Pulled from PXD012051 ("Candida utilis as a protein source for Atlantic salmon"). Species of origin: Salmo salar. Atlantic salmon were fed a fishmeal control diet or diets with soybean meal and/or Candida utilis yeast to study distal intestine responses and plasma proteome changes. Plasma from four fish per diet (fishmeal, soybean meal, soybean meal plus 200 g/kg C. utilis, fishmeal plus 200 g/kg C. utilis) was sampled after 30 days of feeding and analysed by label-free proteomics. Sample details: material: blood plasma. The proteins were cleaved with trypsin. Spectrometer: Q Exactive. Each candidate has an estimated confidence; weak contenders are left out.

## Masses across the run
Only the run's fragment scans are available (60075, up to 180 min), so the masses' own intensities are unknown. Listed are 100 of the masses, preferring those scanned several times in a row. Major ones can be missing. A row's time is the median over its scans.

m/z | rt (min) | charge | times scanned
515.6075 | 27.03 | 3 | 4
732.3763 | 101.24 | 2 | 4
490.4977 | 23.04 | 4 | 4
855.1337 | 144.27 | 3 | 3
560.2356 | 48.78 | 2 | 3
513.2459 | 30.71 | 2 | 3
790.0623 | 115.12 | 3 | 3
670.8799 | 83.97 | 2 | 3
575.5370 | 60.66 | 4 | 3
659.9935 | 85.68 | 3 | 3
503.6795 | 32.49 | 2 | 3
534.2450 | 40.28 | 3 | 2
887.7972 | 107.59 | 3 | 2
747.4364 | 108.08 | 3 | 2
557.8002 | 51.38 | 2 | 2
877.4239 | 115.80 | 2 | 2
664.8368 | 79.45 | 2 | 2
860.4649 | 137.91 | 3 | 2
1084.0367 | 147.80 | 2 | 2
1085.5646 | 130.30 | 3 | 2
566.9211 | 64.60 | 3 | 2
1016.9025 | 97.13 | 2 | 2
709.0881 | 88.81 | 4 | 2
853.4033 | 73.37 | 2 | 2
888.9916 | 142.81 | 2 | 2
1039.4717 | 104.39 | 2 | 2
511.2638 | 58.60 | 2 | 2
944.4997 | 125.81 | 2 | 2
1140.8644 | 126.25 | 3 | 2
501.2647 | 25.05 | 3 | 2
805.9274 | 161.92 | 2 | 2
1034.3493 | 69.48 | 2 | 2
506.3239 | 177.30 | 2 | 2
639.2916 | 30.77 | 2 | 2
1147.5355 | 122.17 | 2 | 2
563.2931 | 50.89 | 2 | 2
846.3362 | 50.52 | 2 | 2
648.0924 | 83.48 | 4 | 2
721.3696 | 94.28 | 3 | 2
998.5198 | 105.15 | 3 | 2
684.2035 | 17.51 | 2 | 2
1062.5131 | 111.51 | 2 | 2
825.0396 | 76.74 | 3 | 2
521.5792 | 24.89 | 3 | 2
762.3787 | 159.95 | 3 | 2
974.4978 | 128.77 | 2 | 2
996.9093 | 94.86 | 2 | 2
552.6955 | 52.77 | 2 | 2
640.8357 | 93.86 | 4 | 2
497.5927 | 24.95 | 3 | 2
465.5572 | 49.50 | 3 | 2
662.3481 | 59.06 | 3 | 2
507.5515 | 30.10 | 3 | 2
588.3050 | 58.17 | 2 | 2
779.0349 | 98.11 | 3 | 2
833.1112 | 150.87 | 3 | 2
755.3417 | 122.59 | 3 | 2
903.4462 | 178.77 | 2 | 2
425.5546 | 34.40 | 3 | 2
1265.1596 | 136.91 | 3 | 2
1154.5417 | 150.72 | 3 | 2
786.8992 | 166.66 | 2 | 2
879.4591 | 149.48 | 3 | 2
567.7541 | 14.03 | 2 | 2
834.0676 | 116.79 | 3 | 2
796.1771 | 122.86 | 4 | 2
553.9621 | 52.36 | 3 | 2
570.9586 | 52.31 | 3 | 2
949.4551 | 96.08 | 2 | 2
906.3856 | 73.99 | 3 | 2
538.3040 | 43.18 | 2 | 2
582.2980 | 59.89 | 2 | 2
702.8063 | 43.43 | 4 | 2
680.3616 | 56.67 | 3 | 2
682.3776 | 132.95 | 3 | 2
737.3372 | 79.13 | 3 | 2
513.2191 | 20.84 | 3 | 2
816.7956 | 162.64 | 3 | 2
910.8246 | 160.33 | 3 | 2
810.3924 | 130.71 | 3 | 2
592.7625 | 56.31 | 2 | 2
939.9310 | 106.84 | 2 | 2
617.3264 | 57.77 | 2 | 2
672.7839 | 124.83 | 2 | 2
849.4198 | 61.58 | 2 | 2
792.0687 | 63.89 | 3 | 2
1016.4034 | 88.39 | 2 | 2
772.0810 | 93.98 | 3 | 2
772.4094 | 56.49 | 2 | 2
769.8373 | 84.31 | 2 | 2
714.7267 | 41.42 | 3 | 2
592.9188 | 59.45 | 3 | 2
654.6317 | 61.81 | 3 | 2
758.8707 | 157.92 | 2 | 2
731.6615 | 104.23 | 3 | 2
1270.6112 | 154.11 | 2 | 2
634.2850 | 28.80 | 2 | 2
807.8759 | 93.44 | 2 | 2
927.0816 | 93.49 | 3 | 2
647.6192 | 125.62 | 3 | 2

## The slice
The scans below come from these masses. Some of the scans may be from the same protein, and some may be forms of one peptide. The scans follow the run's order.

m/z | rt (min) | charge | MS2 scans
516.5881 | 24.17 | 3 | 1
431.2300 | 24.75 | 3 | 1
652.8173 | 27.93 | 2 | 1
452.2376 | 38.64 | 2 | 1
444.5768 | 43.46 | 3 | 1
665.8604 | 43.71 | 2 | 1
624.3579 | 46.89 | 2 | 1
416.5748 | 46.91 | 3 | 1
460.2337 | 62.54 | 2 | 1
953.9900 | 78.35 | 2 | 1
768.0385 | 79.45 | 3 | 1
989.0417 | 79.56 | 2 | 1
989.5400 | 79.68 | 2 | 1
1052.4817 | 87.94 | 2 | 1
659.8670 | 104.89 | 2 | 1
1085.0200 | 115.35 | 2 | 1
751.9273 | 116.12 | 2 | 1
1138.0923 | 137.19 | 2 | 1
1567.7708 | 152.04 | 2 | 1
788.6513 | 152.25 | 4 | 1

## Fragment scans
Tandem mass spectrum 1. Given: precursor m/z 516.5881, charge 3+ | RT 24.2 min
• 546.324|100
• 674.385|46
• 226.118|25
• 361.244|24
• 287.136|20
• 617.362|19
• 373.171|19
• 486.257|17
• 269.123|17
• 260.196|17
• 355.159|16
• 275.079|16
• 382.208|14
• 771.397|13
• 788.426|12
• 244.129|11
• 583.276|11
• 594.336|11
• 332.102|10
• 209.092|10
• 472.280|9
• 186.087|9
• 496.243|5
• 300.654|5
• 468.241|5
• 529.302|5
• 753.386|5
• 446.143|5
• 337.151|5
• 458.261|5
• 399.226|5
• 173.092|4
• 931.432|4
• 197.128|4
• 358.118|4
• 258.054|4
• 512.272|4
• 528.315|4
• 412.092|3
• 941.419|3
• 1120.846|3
Best candidate: DKELNC[+57.0215]NGAGQTIK - firm
Protein: Venom factor isoform X1 (LOC106592053, A0ABM3DZ83)
Peak labels: {"546.324": "y5", "674.385": "y7", "226.118": "b2-18", "361.244": "y3", "287.136": "GQT internal", "617.362": "y6", "373.171": "b3", "486.257": "b4", "269.123": "GQT-18 internal", "260.196": "y2", "355.159": "b3-18", "275.079": "NC[+57.0215] internal", "771.397": "y8-17", "788.426": "y8", "244.129": "b2", "583.276": "b5-17", "332.102": "C[+57.0215]NG internal", "472.280": "y4-17", "186.087": "GQ internal", "300.654": "b5(2+)", "468.241": "b4-18", "529.302": "y5-17", "446.143": "NC[+57.0215]NG internal", "458.261": "a4", "931.432": "y9-17", "528.315": "y5-18"}

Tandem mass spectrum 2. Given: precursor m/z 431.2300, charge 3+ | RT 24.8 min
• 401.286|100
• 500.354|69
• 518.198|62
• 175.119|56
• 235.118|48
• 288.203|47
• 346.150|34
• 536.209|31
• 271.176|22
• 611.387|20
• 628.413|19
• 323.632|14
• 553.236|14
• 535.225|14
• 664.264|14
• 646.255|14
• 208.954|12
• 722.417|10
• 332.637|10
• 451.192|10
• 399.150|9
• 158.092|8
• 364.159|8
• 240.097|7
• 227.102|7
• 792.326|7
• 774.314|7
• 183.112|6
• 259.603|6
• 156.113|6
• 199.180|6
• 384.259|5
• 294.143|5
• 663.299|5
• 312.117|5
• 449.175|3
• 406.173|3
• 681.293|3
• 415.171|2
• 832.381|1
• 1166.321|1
Best candidate: not identified

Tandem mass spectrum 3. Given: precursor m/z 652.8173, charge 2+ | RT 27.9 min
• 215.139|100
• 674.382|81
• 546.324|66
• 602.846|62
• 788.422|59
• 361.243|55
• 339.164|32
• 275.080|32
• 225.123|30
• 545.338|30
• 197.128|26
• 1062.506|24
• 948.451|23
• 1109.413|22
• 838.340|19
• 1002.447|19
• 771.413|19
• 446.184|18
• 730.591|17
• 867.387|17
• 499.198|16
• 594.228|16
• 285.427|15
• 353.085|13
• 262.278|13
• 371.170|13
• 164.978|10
Compared with scan 1, this peptide measures about 243.12 Da lighter. Recurring here: scan 1's y3, y5, y7 and y8.
Best candidate: ELNC[+57.0215]NGAGQTIK - firm
Protein: Venom factor isoform X1 (LOC106592053, A0ABM3DZ83)
Peak labels: {"215.139": "a2", "674.382": "y7", "546.324": "y5", "788.422": "y8", "361.243": "y3", "339.164": "b3-18", "275.080": "NC[+57.0215] internal", "225.123": "b2-18", "1062.506": "y10", "948.451": "y9", "499.198": "b4-18"}

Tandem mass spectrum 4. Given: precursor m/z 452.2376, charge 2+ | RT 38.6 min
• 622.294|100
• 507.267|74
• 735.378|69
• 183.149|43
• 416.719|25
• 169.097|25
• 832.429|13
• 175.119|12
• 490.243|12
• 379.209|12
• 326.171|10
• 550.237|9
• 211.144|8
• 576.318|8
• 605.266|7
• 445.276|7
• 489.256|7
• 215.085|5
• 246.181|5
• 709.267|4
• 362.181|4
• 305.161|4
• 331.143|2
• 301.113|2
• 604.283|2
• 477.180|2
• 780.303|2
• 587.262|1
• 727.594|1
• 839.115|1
Best candidate: APIDQGFR - firm
Protein: Venom factor isoform X1 (LOC106592053, A0ABM3DZ83)
Peak labels: {"622.294": "y5", "507.267": "y4", "735.378": "y6", "183.149": "PI-28 internal", "416.719": "y7(2+)", "169.097": "b2", "832.429": "y7", "175.119": "y1", "490.243": "y4-17", "379.209": "y3", "326.171": "PID internal", "211.144": "PI internal", "605.266": "y5-17", "489.256": "y4-18", "362.181": "y3-17", "305.161": "y2-17", "301.113": "DQG internal", "604.283": "y5-18"}

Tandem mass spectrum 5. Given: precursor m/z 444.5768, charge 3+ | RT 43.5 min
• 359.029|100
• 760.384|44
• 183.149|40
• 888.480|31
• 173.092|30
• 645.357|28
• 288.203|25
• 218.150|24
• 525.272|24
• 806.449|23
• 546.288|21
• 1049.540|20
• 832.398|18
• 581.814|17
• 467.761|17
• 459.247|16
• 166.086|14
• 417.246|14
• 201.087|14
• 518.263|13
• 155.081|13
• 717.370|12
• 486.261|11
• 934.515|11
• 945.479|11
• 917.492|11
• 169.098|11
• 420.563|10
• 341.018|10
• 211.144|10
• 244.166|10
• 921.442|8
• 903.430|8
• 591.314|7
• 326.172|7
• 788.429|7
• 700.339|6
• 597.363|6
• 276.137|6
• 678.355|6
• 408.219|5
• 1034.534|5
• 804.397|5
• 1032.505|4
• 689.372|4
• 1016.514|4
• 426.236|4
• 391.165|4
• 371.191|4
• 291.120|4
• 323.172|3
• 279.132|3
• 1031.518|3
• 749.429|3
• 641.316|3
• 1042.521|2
Best candidate: APIDQGFRVEAK picked at isotope +1 - firm
Protein: Venom factor isoform X1 (LOC106592053, A0ABM3DZ83)
Peak labels: {"218.150": "y2", "525.272": "b5", "806.449": "y7", "1049.540": "y9", "581.814": "y10(2+)", "467.761": "y8(2+)", "459.247": "y8-17(2+)", "934.515": "y8", "917.492": "y8-17", "169.098": "b2", "420.563": "y11(3+)", "326.172": "PID internal", "1032.505": "y9-17", "1031.518": "y9-18", "749.429": "y6"}

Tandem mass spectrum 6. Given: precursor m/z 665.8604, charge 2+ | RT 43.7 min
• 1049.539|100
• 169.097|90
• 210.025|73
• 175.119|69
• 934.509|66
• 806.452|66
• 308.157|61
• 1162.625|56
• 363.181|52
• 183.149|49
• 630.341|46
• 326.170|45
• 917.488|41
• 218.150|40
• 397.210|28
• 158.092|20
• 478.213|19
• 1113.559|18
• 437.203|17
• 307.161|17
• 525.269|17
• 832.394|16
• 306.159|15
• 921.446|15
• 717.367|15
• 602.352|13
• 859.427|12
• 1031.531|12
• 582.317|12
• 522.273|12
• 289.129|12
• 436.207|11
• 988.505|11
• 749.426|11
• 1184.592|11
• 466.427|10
Relative to scan 4, this peptide measures about 427.25 Da heavier. The peaks in common include scan 4's b2. Moved by the same mass: scan 4's y1 to 602.352 (y5 here), y3 to 806.452 (y7 here), y4 to 934.509 (y8 here), y5 to 1049.539 (y9 here), y6 to 1162.625 (y10 here).
Best candidate: APIDQGFRVEAK - firm
Protein: Venom factor isoform X1 (LOC106592053, A0ABM3DZ83)
Peak labels: {"1049.539": "y9", "169.097": "b2", "934.509": "y8", "806.452": "y7", "1162.625": "y10", "630.341": "y11(2+)", "326.170": "PID internal", "917.488": "y8-17", "218.150": "y2", "397.210": "b4", "1113.559": "b10", "525.269": "b5", "602.352": "y5", "1031.531": "y9-18", "749.426": "y6", "1184.592": "b11"}

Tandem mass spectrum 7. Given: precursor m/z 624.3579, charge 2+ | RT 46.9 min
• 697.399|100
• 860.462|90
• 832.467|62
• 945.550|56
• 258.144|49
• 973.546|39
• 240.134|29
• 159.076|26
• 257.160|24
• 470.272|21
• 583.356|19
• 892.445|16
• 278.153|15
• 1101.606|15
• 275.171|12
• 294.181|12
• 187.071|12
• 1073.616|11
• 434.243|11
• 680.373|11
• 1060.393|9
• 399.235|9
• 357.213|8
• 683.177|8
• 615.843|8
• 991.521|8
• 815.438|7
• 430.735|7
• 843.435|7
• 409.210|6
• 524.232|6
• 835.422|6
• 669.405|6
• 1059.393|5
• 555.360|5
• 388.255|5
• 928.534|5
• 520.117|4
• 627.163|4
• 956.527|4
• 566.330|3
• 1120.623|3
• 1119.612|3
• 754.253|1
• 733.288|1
Best candidate: RLEAINYIQK - firm
Protein: Venom factor isoform X1 (LOC106592053, A0ABM3DZ83)
Peak labels: {"697.399": "b6", "860.462": "b7", "832.467": "a7", "945.550": "a8", "258.144": "y2-17", "973.546": "b8", "257.160": "y2-18", "470.272": "b4", "583.356": "b5", "1101.606": "b9", "275.171": "y2", "1073.616": "a9", "680.373": "b6-17", "399.235": "b3", "615.843": "precursor-17(2+)", "430.735": "b7(2+)", "843.435": "b7-17", "669.405": "a6", "555.360": "a5", "388.255": "y3", "956.527": "b8-17", "566.330": "b5-17"}

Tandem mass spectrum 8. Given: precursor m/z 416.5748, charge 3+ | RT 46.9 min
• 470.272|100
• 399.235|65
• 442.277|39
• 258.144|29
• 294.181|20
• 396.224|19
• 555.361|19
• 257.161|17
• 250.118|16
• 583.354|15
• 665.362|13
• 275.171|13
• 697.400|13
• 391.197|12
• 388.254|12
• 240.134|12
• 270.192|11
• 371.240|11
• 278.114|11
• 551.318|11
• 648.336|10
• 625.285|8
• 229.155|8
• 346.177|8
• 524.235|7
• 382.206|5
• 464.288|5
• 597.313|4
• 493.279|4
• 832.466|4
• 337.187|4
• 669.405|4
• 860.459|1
Same neutral mass as scan 7, at another charge and at about the same time. Shared peaks include that scan's b3, b4, b5, b6, b7, y2 and y3.
Best candidate: RLEAINYIQK - firm
Protein: Venom factor isoform X1 (LOC106592053, A0ABM3DZ83)
Peak labels: {"470.272": "b4", "399.235": "b3", "442.277": "a4", "258.144": "y2-17", "555.361": "a5", "257.161": "y2-18", "250.118": "NY-28 internal", "583.354": "b5", "665.362": "y5", "275.171": "y2", "697.400": "b6", "391.197": "INY internal", "388.254": "y3", "270.192": "b2", "371.240": "a3", "278.114": "NY internal", "551.318": "y4", "648.336": "y5-17", "382.206": "b3-17", "832.466": "a7", "669.405": "a6", "860.459": "b7"}

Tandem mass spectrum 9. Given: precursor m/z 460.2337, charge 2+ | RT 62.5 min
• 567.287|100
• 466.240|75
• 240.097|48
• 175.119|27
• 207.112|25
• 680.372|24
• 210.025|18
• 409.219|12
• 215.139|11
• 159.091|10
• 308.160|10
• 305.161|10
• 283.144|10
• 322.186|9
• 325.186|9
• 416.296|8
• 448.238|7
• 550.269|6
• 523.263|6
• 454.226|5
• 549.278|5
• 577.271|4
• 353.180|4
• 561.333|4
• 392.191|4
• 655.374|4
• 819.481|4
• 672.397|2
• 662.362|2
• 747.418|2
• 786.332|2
Best candidate: [-17.0265]-QQITGSFR - firm
Protein: Venom factor isoform X1 (LOC106592053, A0ABM3DZ83)
Peak labels: {"567.287": "y5", "466.240": "y4", "240.097": "b2", "175.119": "y1", "680.372": "y6", "409.219": "y3", "215.139": "IT internal", "305.161": "y2-17", "322.186": "y2", "325.186": "a3", "454.226": "b4", "549.278": "y5-18", "353.180": "b3", "392.191": "y3-17", "662.362": "y6-18"}

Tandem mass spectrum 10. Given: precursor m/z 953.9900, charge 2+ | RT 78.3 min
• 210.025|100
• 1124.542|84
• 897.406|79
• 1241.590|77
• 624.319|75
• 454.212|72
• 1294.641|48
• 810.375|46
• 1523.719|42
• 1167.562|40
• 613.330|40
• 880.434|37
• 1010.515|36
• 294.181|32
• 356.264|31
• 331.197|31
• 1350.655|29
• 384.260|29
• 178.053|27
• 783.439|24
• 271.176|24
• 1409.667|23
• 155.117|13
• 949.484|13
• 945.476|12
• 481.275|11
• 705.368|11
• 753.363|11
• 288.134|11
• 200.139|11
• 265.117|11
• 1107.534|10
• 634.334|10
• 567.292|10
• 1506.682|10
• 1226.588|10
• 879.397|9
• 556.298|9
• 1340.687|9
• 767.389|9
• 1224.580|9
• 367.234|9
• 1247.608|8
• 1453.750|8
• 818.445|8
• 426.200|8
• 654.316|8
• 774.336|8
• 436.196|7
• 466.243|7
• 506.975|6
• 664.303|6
Best candidate: KAAINDGINLSGEGLC[+57.0215]FK - firm
Protein: Leukocyte cell-derived chemotaxin-2 isoform X1 (LOC106604583, A0A1S3RSY3)
Peak labels: {"1124.542": "y10", "897.406": "y8", "624.319": "y5", "454.212": "y3", "1294.641": "y12", "810.375": "y7", "1523.719": "y14", "613.330": "b6", "1010.515": "y9", "294.181": "y2", "356.264": "a4", "384.260": "b4", "783.439": "b8", "271.176": "b3", "1409.667": "y13", "945.476": "precursor-17(2+)", "481.275": "b5-17", "753.363": "y6", "200.139": "b2", "1107.534": "y10-17", "567.292": "y4", "1506.682": "y14-17", "879.397": "y8-18", "1340.687": "b14", "367.234": "b4-17", "1453.750": "b15"}

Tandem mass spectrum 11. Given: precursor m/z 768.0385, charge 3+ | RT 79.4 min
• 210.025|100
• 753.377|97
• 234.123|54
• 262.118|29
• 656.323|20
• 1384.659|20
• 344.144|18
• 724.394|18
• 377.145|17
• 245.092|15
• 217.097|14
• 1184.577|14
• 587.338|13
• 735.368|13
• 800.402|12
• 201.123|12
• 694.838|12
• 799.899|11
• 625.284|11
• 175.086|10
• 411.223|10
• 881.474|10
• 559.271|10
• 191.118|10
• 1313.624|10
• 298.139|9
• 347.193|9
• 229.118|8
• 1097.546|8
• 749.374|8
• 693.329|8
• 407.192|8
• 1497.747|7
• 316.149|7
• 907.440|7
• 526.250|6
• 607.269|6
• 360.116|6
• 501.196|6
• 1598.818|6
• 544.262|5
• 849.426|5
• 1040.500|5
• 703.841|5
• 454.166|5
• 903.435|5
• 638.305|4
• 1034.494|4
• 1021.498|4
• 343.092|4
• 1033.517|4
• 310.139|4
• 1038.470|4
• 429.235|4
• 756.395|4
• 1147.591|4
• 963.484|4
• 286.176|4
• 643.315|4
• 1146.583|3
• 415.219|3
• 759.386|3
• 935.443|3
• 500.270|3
Best candidate: NFDLDVTIAESSEKPPPDAEK - firm
Protein: Venom factor isoform X1 (LOC106592053, A0ABM3DZ83)
Peak labels: {"753.377": "y7", "234.123": "a2", "262.118": "b2", "656.323": "y6", "1384.659": "y13", "344.144": "DLD internal", "377.145": "b3", "245.092": "b2-17", "1184.577": "y11", "735.368": "y7-18", "800.402": "y15(2+) 13C", "201.123": "VT internal", "799.899": "y15(2+)", "881.474": "y8", "559.271": "y5", "1313.624": "y12", "298.139": "DVT-18 internal", "347.193": "y3", "229.118": "DL internal", "1097.546": "y10", "749.374": "y14(2+)", "407.192": "PPPD internal", "1497.747": "y14", "316.149": "DVT internal", "607.269": "PPPDAE internal", "360.116": "b3-17", "849.426": "y16(2+)", "310.139": "PPD internal", "429.235": "LDVT internal", "963.484": "y18(2+)", "286.176": "TIA internal", "415.219": "TIAE internal"}

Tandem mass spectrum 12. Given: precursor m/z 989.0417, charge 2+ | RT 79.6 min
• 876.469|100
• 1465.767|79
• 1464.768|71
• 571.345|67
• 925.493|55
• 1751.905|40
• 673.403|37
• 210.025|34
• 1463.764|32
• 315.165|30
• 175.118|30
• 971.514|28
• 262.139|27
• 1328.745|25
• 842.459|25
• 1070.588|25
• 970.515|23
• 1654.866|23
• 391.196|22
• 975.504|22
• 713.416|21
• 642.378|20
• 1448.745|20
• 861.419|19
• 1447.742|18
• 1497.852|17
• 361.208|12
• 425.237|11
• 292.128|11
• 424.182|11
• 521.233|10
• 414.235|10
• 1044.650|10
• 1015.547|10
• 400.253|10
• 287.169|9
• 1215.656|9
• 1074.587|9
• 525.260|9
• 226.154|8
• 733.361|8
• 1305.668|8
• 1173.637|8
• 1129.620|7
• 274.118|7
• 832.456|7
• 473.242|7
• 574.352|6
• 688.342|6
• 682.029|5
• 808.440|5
Best candidate: KPPPNDLSLQVDLSIQGR - good
Protein: Venom factor isoform X1 (LOC106592053, A0ABM3DZ83)
Peak labels: {"876.469": "y16(2+)", "1751.905": "y16", "673.403": "y6", "175.118": "y1", "1328.745": "y12", "1654.866": "y15", "424.182": "PPND internal", "521.233": "PPPND internal", "1015.547": "y9", "1215.656": "y11", "226.154": "b2"}

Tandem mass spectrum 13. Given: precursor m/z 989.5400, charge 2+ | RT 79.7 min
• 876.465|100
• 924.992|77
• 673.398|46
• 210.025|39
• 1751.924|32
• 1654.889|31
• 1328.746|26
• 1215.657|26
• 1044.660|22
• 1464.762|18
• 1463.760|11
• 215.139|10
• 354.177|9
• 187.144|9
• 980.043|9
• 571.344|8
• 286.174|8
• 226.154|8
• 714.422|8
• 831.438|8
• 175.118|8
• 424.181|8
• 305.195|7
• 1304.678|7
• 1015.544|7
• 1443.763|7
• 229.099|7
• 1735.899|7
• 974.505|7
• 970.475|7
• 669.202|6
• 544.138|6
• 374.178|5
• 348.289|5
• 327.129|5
Best candidate: KPPPNDLSLQVDLSIQGR picked at isotope +1 - firm
Protein: Venom factor isoform X1 (LOC106592053, A0ABM3DZ83)
Peak labels: {"876.465": "y16(2+)", "924.992": "y17(2+)", "673.398": "y6", "1751.924": "y16", "1654.889": "y15", "1328.746": "y12", "1215.657": "y11", "980.043": "precursor-18(2+)", "226.154": "b2", "831.438": "b8-18", "175.118": "y1", "424.181": "PPND internal", "305.195": "b3-18", "1304.678": "b12", "1015.544": "y9", "1443.763": "y13", "327.129": "PND internal"}

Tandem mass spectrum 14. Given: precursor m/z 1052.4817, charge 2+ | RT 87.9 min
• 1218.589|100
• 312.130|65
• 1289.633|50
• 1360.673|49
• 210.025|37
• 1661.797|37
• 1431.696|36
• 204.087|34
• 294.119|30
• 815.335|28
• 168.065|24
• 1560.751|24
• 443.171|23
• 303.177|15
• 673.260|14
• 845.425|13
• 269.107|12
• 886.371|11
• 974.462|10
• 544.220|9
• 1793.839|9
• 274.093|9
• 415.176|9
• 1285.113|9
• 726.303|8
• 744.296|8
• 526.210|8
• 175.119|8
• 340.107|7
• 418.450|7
Best candidate: SSHMTEAAAPFEWLNEQR - firm
Protein: Venom factor isoform X1 (LOC106592053, A0ABM3DZ83)
Peak labels: {"1218.589": "y9", "312.130": "b3", "1289.633": "y10", "1360.673": "y11", "1661.797": "y14", "1431.696": "y12", "294.119": "b3-18", "815.335": "b8", "1560.751": "y13", "443.171": "b4", "303.177": "y2", "673.260": "b6", "845.425": "y6", "269.107": "HM internal", "886.371": "b9", "974.462": "y7", "544.220": "b5", "415.176": "a4", "744.296": "b7", "526.210": "b5-18", "175.119": "y1"}

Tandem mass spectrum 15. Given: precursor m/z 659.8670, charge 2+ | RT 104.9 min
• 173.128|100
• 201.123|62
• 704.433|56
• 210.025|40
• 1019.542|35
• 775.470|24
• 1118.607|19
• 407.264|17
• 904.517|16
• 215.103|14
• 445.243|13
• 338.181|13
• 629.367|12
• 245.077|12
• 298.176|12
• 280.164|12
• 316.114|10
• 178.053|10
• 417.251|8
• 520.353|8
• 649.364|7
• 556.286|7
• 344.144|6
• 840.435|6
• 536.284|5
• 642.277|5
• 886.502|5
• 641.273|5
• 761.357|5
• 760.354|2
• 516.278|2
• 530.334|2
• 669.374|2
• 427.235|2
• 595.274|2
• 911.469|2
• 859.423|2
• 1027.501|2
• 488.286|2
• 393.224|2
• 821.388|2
Best candidate: SLVDEAPSLFLK - firm
Protein: Venom factor isoform X1 (LOC106592053, A0ABM3DZ83)
Peak labels: {"173.128": "a2", "201.123": "b2", "704.433": "y6", "1019.542": "y9", "775.470": "y7", "1118.607": "y10", "407.264": "y3", "904.517": "y8", "215.103": "VD internal", "445.243": "PSLF internal", "245.077": "DE internal", "298.176": "PSL internal", "280.164": "PSL-18 internal", "316.114": "DEA internal", "520.353": "y4", "344.144": "VDE internal", "886.502": "y8-18"}

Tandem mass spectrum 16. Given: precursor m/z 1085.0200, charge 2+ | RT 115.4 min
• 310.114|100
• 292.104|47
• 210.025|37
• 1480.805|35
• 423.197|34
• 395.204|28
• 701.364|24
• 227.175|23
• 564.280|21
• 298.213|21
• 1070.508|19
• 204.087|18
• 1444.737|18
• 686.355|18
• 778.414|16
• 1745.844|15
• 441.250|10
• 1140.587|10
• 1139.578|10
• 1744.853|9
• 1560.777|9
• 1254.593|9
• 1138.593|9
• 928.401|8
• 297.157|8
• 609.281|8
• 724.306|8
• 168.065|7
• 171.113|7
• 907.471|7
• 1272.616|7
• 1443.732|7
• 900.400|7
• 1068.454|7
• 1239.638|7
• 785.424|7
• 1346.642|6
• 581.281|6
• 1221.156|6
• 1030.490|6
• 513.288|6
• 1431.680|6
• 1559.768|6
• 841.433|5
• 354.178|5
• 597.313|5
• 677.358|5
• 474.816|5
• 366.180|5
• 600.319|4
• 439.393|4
Best candidate: no confident match

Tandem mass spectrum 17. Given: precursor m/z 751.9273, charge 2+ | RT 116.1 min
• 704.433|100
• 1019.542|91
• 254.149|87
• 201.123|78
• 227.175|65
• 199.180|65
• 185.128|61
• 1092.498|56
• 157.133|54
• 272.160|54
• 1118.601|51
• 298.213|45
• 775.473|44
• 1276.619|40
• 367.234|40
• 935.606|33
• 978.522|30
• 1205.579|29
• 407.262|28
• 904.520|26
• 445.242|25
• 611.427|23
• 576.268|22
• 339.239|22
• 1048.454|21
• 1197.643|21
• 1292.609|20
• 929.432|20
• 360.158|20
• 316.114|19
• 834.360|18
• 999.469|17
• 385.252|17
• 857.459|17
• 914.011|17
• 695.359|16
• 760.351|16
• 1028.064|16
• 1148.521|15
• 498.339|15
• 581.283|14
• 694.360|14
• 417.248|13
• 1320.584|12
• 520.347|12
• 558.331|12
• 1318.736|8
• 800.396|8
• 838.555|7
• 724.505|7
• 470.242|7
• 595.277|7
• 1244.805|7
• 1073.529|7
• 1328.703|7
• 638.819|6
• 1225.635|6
Against scan 15, the neutral mass is about 184.12 Da heavier. Recurring here: scan 15's y3, y4, y6, y7, y8, y9 and y10. Shifted by that mass: that scan's b2 to 385.252 (b4 here).
Best candidate: ALSLVDEAPSLFLK - firm
Protein: Venom factor isoform X1 (LOC106592053, A0ABM3DZ83)
Peak labels: {"704.433": "y6", "1019.542": "y9", "254.149": "b3-18", "201.123": "LS internal", "185.128": "b2", "157.133": "a2", "272.160": "b3", "1118.601": "y10", "775.473": "y7", "367.234": "b4-18", "407.262": "y3", "904.520": "y8", "445.242": "PSLF internal", "316.114": "DEA internal", "385.252": "b4", "520.347": "y4", "558.331": "PSLFL internal", "1318.736": "y12", "1225.635": "b12-18"}

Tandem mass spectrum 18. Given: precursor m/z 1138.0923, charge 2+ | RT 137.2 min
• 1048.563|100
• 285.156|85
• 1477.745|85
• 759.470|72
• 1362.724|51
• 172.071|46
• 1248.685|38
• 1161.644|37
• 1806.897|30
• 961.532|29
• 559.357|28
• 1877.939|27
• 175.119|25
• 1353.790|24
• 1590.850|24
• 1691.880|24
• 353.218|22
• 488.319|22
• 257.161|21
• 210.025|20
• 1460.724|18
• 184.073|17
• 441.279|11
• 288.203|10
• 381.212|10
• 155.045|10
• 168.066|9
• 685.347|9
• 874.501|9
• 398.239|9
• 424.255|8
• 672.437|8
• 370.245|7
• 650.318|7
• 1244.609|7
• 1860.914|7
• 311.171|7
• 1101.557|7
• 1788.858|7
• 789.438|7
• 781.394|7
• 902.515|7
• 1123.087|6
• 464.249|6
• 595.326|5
Best candidate: GNLLADTIDNSISSDSLASLIR - firm
Protein: Venom factor isoform X1 (LOC106592053, A0ABM3DZ83)
Peak labels: {"1048.563": "y10", "285.156": "b3", "1477.745": "y14", "759.470": "y7", "1362.724": "y13", "172.071": "b2", "1248.685": "y12", "1161.644": "y11", "1806.897": "y17", "961.532": "y9", "559.357": "y5", "1877.939": "y18", "175.119": "y1", "1590.850": "y15", "1691.880": "y16", "488.319": "y4", "257.161": "a3", "1460.724": "y14-17", "288.203": "y2", "381.212": "b4-17", "155.045": "b2-17", "685.347": "b7", "874.501": "y8", "398.239": "b4", "672.437": "y6", "370.245": "a4", "1860.914": "y18-17"}

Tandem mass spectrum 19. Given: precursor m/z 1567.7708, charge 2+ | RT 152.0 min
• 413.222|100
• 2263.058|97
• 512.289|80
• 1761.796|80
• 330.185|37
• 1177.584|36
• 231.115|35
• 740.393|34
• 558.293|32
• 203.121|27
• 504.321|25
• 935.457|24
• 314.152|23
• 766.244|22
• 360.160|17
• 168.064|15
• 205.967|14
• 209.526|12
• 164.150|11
Best candidate: MVVLDISLPTGFVPENEDLEMLTNSVDR picked at isotope +1 - good
Protein: Venom factor isoform X1 (LOC106592053, A0ABM3DZ83)
Peak labels: {"2263.058": "y20", "1761.796": "y15", "330.185": "b3", "1177.584": "y10", "231.115": "b2", "740.393": "b7-18", "558.293": "b5", "203.121": "a2", "935.457": "y8"}

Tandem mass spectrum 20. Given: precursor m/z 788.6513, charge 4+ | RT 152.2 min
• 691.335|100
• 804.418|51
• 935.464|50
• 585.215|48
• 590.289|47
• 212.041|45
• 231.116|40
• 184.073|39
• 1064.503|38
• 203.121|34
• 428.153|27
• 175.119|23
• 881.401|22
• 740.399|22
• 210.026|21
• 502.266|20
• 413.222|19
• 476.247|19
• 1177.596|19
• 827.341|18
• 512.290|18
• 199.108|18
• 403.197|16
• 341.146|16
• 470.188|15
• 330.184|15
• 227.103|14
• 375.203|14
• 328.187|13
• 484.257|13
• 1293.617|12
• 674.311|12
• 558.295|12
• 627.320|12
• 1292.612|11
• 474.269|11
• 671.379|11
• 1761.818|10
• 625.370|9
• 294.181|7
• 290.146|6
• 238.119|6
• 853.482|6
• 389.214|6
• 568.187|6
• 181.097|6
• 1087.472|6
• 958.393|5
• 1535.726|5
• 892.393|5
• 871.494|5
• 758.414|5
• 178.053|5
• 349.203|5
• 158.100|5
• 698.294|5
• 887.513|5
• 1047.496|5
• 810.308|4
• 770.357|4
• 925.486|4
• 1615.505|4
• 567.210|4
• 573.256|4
Best candidate: MVVLDISLP[+15.9949]TGFVPENEDLEMLTNSVDR picked at isotope +2 - good
Protein: Venom factor isoform X1 (LOC106592053, A0ABM3DZ83)
Peak labels: {"691.335": "y6", "804.418": "y7", "935.464": "y8", "585.215": "PENED internal", "590.289": "y5", "231.116": "b2", "1064.503": "y9", "203.121": "a2", "175.119": "y1", "881.401": "y15(2+)", "740.399": "b7-18", "476.247": "y4", "1177.596": "y10", "199.108": "PE-28 internal", "341.146": "PEN internal", "470.188": "PENE internal", "330.184": "b3", "227.103": "PE internal", "328.187": "VLD internal", "1293.617": "y11 13C", "674.311": "y6-17", "558.295": "b5", "1292.612": "y11", "671.379": "b6", "290.146": "y2", "853.482": "b8-18", "389.214": "y3", "871.494": "b8", "758.414": "b7", "698.294": "PENEDL internal", "573.256": "y5-17"}

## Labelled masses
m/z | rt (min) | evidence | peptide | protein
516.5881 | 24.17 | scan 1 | DKELNC[+57.0215]NGAGQTIK | Venom factor isoform X1 (A0ABM3DZ83)
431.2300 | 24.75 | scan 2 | unknown | -
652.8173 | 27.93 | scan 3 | ELNC[+57.0215]NGAGQTIK | Venom factor isoform X1 (A0ABM3DZ83)
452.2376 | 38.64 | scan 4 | APIDQGFR | Venom factor isoform X1 (A0ABM3DZ83)
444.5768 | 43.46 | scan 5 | APIDQGFRVEAK picked at isotope +1 | Venom factor isoform X1 (A0ABM3DZ83)
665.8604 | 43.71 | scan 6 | APIDQGFRVEAK | Venom factor isoform X1 (A0ABM3DZ83)
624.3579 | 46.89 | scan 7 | RLEAINYIQK | Venom factor isoform X1 (A0ABM3DZ83)
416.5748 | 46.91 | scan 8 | RLEAINYIQK | Venom factor isoform X1 (A0ABM3DZ83)
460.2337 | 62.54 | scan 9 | [-17.0265]-QQITGSFR | Venom factor isoform X1 (A0ABM3DZ83)
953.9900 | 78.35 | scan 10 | KAAINDGINLSGEGLC[+57.0215]FK | Leukocyte cell-derived chemotaxin-2 isoform X1 (A0A1S3RSY3)
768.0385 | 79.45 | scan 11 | NFDLDVTIAESSEKPPPDAEK | Venom factor isoform X1 (A0ABM3DZ83)
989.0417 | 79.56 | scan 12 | KPPPNDLSLQVDLSIQGR | Venom factor isoform X1 (A0ABM3DZ83)
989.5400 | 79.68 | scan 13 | KPPPNDLSLQVDLSIQGR picked at isotope +1 | Venom factor isoform X1 (A0ABM3DZ83)
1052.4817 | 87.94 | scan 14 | SSHMTEAAAPFEWLNEQR | Venom factor isoform X1 (A0ABM3DZ83)
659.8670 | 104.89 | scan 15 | SLVDEAPSLFLK | Venom factor isoform X1 (A0ABM3DZ83)
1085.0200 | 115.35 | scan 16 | unknown | -
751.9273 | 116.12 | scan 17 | ALSLVDEAPSLFLK | Venom factor isoform X1 (A0ABM3DZ83)
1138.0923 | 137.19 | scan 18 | GNLLADTIDNSISSDSLASLIR | Venom factor isoform X1 (A0ABM3DZ83)
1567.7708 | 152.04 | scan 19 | MVVLDISLPTGFVPENEDLEMLTNSVDR picked at isotope +1 | Venom factor isoform X1 (A0ABM3DZ83)
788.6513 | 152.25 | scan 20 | MVVLDISLP[+15.9949]TGFVPENEDLEMLTNSVDR picked at isotope +2 | Venom factor isoform X1 (A0ABM3DZ83)

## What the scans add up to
- Scans 1, 3, 4, 5, 6, 7, 8, 9, 11, 12, 13, 14, 15, 17, 18, 19 and 20: 13 peptides of Venom factor isoform X1 (LOC106592053, A0ABM3DZ83). These scans cover residues 1086-1107, 1144-1153, 1214-1221, 1258-1271, 1300-1313, 1350-1367, 1393-1410, 1430-1441, 1468-1488 and 1506-1533 of its 1774 residues.